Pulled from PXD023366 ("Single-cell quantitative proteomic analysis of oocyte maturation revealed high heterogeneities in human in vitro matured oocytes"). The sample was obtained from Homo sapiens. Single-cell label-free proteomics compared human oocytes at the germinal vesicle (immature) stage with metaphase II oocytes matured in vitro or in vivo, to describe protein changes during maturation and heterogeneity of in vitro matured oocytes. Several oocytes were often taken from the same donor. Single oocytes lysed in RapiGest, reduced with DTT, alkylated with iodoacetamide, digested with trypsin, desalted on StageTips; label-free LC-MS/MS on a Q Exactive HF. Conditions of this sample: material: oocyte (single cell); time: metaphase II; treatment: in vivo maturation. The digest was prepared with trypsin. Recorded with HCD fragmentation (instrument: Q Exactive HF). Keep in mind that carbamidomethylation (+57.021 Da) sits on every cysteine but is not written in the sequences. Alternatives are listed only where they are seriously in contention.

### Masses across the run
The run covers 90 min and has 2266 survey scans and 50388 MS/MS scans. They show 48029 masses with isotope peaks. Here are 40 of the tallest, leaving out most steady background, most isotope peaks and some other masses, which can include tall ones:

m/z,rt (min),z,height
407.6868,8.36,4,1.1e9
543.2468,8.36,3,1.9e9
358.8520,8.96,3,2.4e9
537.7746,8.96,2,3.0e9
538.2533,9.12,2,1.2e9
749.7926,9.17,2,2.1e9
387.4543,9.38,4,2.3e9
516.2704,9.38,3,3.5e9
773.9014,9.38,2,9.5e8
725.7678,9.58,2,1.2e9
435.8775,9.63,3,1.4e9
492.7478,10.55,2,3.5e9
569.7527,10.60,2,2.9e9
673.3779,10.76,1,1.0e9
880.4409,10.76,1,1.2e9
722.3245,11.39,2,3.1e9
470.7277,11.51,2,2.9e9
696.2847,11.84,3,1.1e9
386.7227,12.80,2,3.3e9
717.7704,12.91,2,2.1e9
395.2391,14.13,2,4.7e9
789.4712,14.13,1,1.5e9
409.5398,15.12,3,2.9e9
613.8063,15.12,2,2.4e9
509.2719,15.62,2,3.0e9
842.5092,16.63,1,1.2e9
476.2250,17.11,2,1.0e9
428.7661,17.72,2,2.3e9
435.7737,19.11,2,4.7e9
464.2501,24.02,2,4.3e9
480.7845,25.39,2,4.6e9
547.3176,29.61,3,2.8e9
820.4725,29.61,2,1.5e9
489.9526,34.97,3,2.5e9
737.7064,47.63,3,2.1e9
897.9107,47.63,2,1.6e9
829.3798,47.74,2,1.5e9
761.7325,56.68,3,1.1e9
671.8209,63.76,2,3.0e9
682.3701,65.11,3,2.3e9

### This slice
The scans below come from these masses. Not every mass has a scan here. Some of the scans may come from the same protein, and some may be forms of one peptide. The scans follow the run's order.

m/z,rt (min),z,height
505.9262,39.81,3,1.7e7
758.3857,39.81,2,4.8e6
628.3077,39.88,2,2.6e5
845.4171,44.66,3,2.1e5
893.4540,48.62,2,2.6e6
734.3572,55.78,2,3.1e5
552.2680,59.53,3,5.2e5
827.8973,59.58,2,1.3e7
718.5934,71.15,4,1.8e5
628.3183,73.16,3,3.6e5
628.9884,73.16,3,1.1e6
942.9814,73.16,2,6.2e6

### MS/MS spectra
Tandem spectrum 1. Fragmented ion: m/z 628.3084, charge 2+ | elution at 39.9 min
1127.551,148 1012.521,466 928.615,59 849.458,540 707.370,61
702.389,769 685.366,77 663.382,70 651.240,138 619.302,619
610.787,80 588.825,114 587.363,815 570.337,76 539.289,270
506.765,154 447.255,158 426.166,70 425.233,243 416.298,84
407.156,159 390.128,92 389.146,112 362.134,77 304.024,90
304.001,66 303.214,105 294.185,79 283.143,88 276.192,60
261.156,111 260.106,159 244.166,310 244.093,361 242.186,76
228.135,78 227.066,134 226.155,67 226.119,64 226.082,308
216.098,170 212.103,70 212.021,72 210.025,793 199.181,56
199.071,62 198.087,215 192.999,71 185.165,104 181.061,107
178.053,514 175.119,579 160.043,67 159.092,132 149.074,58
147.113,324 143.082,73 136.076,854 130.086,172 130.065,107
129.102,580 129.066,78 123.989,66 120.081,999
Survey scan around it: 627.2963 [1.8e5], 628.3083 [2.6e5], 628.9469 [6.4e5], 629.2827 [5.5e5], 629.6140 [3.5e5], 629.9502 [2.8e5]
Peak annotations:
y1	175.12
y2	303.21
y3	416.30
y5	587.36
y5^2	294.19
y6	702.39
y7	849.46
y7^2	425.23
y8	1012.52
y8^2	506.77
y9	1127.55
b2	244.09
b3	407.16
y5-NH3	570.34
y6-NH3	685.37
b2-H2O	226.08
b2-NH3	227.07
b3-H2O	389.15
b3-NH3	390.13
b5-H2O	651.24
a2	216.10
precursor-H2O^2	619.30
internal-NL	228.14
internal-LK	242.19
internal-DYF	426.17
immonium F	120.08
immonium Y	136.08
Possible sequences:
- QDYFDGNLKR [very high, 99%]
Source protein: Protein disulfide-isomerase A3 (PDIA3, P30101)

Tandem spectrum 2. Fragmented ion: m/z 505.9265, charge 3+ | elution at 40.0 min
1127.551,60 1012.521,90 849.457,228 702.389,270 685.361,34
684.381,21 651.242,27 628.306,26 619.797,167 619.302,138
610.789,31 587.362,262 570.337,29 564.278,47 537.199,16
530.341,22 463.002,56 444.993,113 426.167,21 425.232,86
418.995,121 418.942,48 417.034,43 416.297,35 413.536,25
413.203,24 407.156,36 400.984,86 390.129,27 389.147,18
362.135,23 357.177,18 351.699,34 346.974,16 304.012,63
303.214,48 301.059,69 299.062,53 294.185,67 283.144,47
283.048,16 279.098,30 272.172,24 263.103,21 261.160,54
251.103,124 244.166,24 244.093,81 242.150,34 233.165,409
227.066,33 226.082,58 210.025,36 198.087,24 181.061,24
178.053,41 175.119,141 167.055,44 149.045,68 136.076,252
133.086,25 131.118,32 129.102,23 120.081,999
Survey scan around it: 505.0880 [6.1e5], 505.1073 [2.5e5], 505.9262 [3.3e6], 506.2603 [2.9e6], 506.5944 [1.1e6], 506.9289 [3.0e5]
Relative to scan 1, this peptide measures about 260.16 Da heavier. The peaks in common include scan 1's y3, y5, y5^2, y6, y7, y7^2, y8 and y9.
Peak annotations:
y1	175.12
y2	303.21
y3	416.30
y4	530.34
y5	587.36
y5^2	294.19
y6	702.39
y6^2	351.70
y7	849.46
y7^2	425.23
y8	1012.52
y9	1127.55
y9^2	564.28
y10^2	628.31
b2	261.16
y5-NH3	570.34
y6-H2O	684.38
y6-NH3	685.36
y10-H2O^2	619.30
y10-NH3^2	619.80
a2	233.17
internal-LQ	242.15
internal-QD	244.09
internal-DY-CO	251.10
internal-FD	263.10
internal-DY	279.10
internal-LQD	357.18
internal-QDY	407.16
internal-DYF	426.17
immonium F	120.08
immonium Y	136.08
Possible sequences:
- FLQDYFDGNLKR [very high, 99%]
Source protein: Protein disulfide-isomerase A3 (PDIA3, P30101)

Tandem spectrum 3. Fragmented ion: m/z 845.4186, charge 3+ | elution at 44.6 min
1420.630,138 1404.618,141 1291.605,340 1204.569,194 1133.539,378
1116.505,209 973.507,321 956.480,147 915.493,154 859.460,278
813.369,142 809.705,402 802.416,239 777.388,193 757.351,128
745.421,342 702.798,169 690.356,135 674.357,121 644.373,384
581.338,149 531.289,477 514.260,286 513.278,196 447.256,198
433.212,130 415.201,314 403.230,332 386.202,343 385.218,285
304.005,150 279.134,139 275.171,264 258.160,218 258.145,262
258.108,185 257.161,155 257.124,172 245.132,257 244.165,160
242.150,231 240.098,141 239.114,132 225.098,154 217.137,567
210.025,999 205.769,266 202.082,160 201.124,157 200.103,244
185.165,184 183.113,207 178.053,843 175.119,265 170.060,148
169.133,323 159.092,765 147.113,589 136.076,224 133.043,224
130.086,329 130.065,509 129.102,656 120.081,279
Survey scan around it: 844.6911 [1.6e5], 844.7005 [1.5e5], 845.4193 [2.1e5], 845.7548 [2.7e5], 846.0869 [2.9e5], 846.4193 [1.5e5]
Peak annotations:
y1	147.11
y2	275.17
y3	403.23
y4	531.29
y5	644.37
y6	745.42
y7	859.46
y8	973.51
y9	1133.54
y10	1204.57
y11	1291.61
b2	245.13
b4	433.21
b6	674.36
b8	802.42
b9	915.49
y1-H2O	129.10
y1-NH3	130.09
y2-H2O	257.16
y2-NH3	258.15
y3-H2O	385.22
y3-NH3	386.20
y4-H2O	513.28
y4-NH3	514.26
y8-NH3	956.48
y9-NH3	1116.51
b4-H2O	415.20
a2	217.14
internal-AQ	200.10
internal-QE-H2O	240.10
internal-LQ	242.15
internal-QQ	257.12
internal-QE	258.11
immonium C(cam)	133.04
Possible sequences:
- IMSTLQGALAQESACNNTLQQQK [very high, 99%]
Source protein: Mitotic checkpoint serine/threonine-protein kinase BUB1 beta (BUB1B, O60566)

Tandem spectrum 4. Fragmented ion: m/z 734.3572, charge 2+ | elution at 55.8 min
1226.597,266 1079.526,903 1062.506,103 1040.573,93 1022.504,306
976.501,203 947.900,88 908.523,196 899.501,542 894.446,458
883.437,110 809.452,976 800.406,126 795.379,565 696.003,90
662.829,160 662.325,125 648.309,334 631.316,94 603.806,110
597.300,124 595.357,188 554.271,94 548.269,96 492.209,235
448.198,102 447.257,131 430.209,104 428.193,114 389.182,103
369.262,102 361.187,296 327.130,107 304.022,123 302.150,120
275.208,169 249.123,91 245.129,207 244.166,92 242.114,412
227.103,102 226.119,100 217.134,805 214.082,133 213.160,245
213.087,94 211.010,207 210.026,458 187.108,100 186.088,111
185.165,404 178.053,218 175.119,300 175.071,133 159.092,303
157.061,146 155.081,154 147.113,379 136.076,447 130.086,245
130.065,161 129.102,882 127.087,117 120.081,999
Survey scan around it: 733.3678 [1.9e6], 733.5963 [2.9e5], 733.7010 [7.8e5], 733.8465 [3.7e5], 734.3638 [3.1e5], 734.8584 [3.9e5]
Peak annotations:
y4	492.21
y5	648.31
y6	795.38
y7	894.45
y8	1022.50
y9	1079.53
y10	1226.60
y11^2	662.33
b3	242.11
b4	389.18
b9	976.50
y9-NH3	1062.51
b5-H2O	428.19
a4	361.19
internal-GPF	302.15
internal-PDN	327.13
internal-PFGQ	430.21
immonium F	120.08
y11^2 isotope	662.83
Possible sequences:
- SGPFGQVFRPDNF [very high, 99%]
Source protein: Tubulin beta-8 chain (TUBB8, Q3ZCM7) (or a close relative)

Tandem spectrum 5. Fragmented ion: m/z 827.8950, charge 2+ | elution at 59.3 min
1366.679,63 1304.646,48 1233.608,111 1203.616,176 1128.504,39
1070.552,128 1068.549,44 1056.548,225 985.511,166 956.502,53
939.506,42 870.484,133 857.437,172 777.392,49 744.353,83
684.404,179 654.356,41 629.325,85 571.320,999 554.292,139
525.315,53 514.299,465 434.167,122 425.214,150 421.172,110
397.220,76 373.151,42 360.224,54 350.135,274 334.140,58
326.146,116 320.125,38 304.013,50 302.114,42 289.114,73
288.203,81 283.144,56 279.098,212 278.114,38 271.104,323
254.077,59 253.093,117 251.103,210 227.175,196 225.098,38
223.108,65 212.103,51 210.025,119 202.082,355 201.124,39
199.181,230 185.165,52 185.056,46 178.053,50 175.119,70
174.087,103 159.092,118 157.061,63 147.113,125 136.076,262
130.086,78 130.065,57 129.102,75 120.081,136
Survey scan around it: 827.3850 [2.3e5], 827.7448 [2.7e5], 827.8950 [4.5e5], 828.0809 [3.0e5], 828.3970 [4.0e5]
Peak annotations:
y1	147.11
y3	360.22
y5	571.32
y6	684.40
y7	870.48
y8	985.51
y9	1056.55
y10	1203.62
y11	1366.68
b2	202.08
b3	289.11
y1-H2O	129.10
y1-NH3	130.09
y5-NH3	554.29
b2-NH3	185.06
b3-H2O	271.10
b4-H2O	434.17
a2	174.09
internal-PN	212.10
internal-SY-CO	223.11
internal-SY	251.10
internal-DW	302.11
internal-PNN	326.15
internal-FAD	334.14
internal-ADW	373.15
internal-PNNV	425.21
immonium F	120.08
immonium Y	136.08
immonium W	159.09
Possible sequences:
- NSSYFADWLPNNVK [very high, 99%]
Source protein: Tubulin beta-8 chain (TUBB8, Q3ZCM7)

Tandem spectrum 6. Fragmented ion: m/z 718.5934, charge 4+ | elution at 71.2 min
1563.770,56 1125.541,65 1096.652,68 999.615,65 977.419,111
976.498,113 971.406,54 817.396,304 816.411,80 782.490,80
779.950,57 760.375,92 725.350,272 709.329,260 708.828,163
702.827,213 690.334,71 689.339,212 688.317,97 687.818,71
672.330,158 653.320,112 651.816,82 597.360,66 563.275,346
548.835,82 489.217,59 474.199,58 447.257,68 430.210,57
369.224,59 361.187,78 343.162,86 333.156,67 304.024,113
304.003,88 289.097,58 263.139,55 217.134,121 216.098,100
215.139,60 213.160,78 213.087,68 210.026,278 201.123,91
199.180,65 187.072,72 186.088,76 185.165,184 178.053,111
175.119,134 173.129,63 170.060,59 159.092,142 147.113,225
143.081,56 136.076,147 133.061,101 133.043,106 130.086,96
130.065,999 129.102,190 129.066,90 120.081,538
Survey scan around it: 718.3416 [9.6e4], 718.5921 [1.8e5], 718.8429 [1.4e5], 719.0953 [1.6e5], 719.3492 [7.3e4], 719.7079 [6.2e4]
Peak annotations:
y1	147.11
y6	689.34
y7	760.38
y8	817.40
y9	977.42
y9^2	489.22
b9	976.50
b12^2	651.82
b13^2	725.35
y1-H2O	129.10
y1-NH3	130.09
y2-NH3	201.12
internal-GAG	186.09
internal-CGA	289.10
internal-FGQ	333.16
internal-PFGQ	430.21
internal-PDNF	474.20
immonium F	120.08
immonium C(cam)	133.04
immonium W	159.09
Possible sequences:
- SGPFGQVFRPDNFIFGQCGAGNNWAK [high, 90%]
Source protein: Tubulin beta-8 chain (TUBB8, Q3ZCM7)

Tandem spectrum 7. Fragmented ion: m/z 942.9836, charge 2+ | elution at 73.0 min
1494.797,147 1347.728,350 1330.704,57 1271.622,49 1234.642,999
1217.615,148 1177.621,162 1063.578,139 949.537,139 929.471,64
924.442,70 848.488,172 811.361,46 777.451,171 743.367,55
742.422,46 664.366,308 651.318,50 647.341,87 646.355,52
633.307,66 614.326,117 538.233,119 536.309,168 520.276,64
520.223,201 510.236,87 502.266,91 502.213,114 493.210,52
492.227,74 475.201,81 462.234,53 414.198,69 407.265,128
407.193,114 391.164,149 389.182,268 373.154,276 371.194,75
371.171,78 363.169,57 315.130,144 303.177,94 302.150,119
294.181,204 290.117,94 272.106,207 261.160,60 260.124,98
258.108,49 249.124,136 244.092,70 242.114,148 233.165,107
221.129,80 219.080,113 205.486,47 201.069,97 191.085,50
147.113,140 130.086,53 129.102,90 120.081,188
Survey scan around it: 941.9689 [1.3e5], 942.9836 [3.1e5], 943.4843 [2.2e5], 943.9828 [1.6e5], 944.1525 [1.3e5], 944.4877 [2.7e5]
Peak annotations:
y1	147.11
y2	294.18
y3	407.27
y4	536.31
y5	664.37
y6	777.45
y7	848.49
y8	949.54
y9	1063.58
y10	1177.62
y11	1234.64
y12	1347.73
y13	1494.80
b2	219.08
b3	290.12
b4	391.16
b5	538.23
b6	651.32
y1-H2O	129.10
y1-NH3	130.09
y5-H2O	646.36
y5-NH3	647.34
y11-NH3	1217.62
y12-NH3	1330.70
b2-H2O	201.07
b3-H2O	272.11
b4-H2O	373.15
b5-H2O	520.22
b6-H2O	633.31
a2	191.09
a4	363.17
a5	510.24
internal-TF-CO	221.13
internal-FI-CO	233.17
internal-SAT-H2O	242.11
internal-TF	249.12
internal-QE	258.11
internal-SAT	260.12
internal-FI	261.16
internal-IQE	371.19
internal-SATF	407.19
immonium F	120.08
Possible sequences:
- MSATFIGNNTAIQELFK [very high, 99%]
Source protein: Tubulin beta-8 chain (TUBB8, Q3ZCM7)

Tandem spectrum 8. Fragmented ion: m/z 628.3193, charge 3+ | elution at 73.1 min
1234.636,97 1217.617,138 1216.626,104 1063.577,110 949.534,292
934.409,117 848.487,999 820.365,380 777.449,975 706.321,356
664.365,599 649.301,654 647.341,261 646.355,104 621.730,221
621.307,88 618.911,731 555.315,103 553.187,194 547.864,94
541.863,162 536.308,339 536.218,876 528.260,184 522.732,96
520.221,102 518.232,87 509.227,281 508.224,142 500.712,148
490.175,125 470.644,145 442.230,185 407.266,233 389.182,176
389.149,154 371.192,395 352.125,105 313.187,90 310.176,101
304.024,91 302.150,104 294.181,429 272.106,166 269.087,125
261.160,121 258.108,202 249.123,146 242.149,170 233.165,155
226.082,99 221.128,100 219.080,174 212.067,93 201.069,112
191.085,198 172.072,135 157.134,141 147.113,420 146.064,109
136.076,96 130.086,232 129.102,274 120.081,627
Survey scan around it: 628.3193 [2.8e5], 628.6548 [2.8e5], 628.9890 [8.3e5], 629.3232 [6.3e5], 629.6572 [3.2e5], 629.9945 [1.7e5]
Peak annotations:
y1	147.11
y2	294.18
y3	407.27
y4	536.31
y5	664.37
y6	777.45
y7	848.49
y8	949.53
y9	1063.58
y11	1234.64
b4	389.15
b5	536.22
b6	649.30
b7	706.32
b8	820.37
b9	934.41
y1-H2O	129.10
y1-NH3	130.09
y5-H2O	646.36
y5-NH3	647.34
y11-H2O	1216.63
y11-NH3	1217.62
a5	508.22
a6	621.31
internal-GN	172.07
internal-FI-CO	233.17
internal-IQ	242.15
internal-QE	258.11
internal-FI	261.16
internal-AT[Dehydrated]F	302.15
internal-AIQ	313.19
internal-IQE	371.19
internal-SAT[Dehydrated]F	389.18
internal-AIQE	442.23
immonium F	120.08
Possible sequences:
- M[Oxidation]SAT[Dehydrated]FIGNNTAIQELFK [low, 50%]
- M[Oxidation]S[Dehydrated]ATFIGNNTAIQELFK [low, 40%]
Source protein: Tubulin beta-8 chain (TUBB8, Q3ZCM7)

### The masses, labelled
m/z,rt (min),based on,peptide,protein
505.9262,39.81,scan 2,FLQDYFDGNLKR,PDIA3
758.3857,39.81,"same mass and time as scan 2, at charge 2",FLQDYFDGNLKR,PDIA3
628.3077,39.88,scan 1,QDYFDGNLKR,PDIA3
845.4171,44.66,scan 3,IMSTLQGALAQESACNNTLQQQK,BUB1B
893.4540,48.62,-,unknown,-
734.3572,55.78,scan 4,SGPFGQVFRPDNF,TUBB8 (or a close relative)
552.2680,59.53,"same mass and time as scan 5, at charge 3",NSSYFADWLPNNVK,TUBB8
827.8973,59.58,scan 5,NSSYFADWLPNNVK,TUBB8
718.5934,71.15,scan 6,SGPFGQVFRPDNFIFGQCGAGNNWAK,TUBB8
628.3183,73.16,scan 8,M[Oxidation]SAT[Dehydrated]FIGNNTAIQELFK (site uncertain),TUBB8
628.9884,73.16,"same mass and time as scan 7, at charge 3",MSATFIGNNTAIQELFK,TUBB8
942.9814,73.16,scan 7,MSATFIGNNTAIQELFK,TUBB8

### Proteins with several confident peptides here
- Scans 1 and 2: 2 peptides of Protein disulfide-isomerase A3 (PDIA3, P30101). These scans cover residues 352-363 of its 505 residues.
- Scans 4, 5, 6, 7 and 8: 4 peptides of Tubulin beta-8 chain (TUBB8, Q3ZCM7). These scans cover residues 78-103, 337-350 and 363-379 of its 444 residues. 1 of the peptides could also come from a close relative.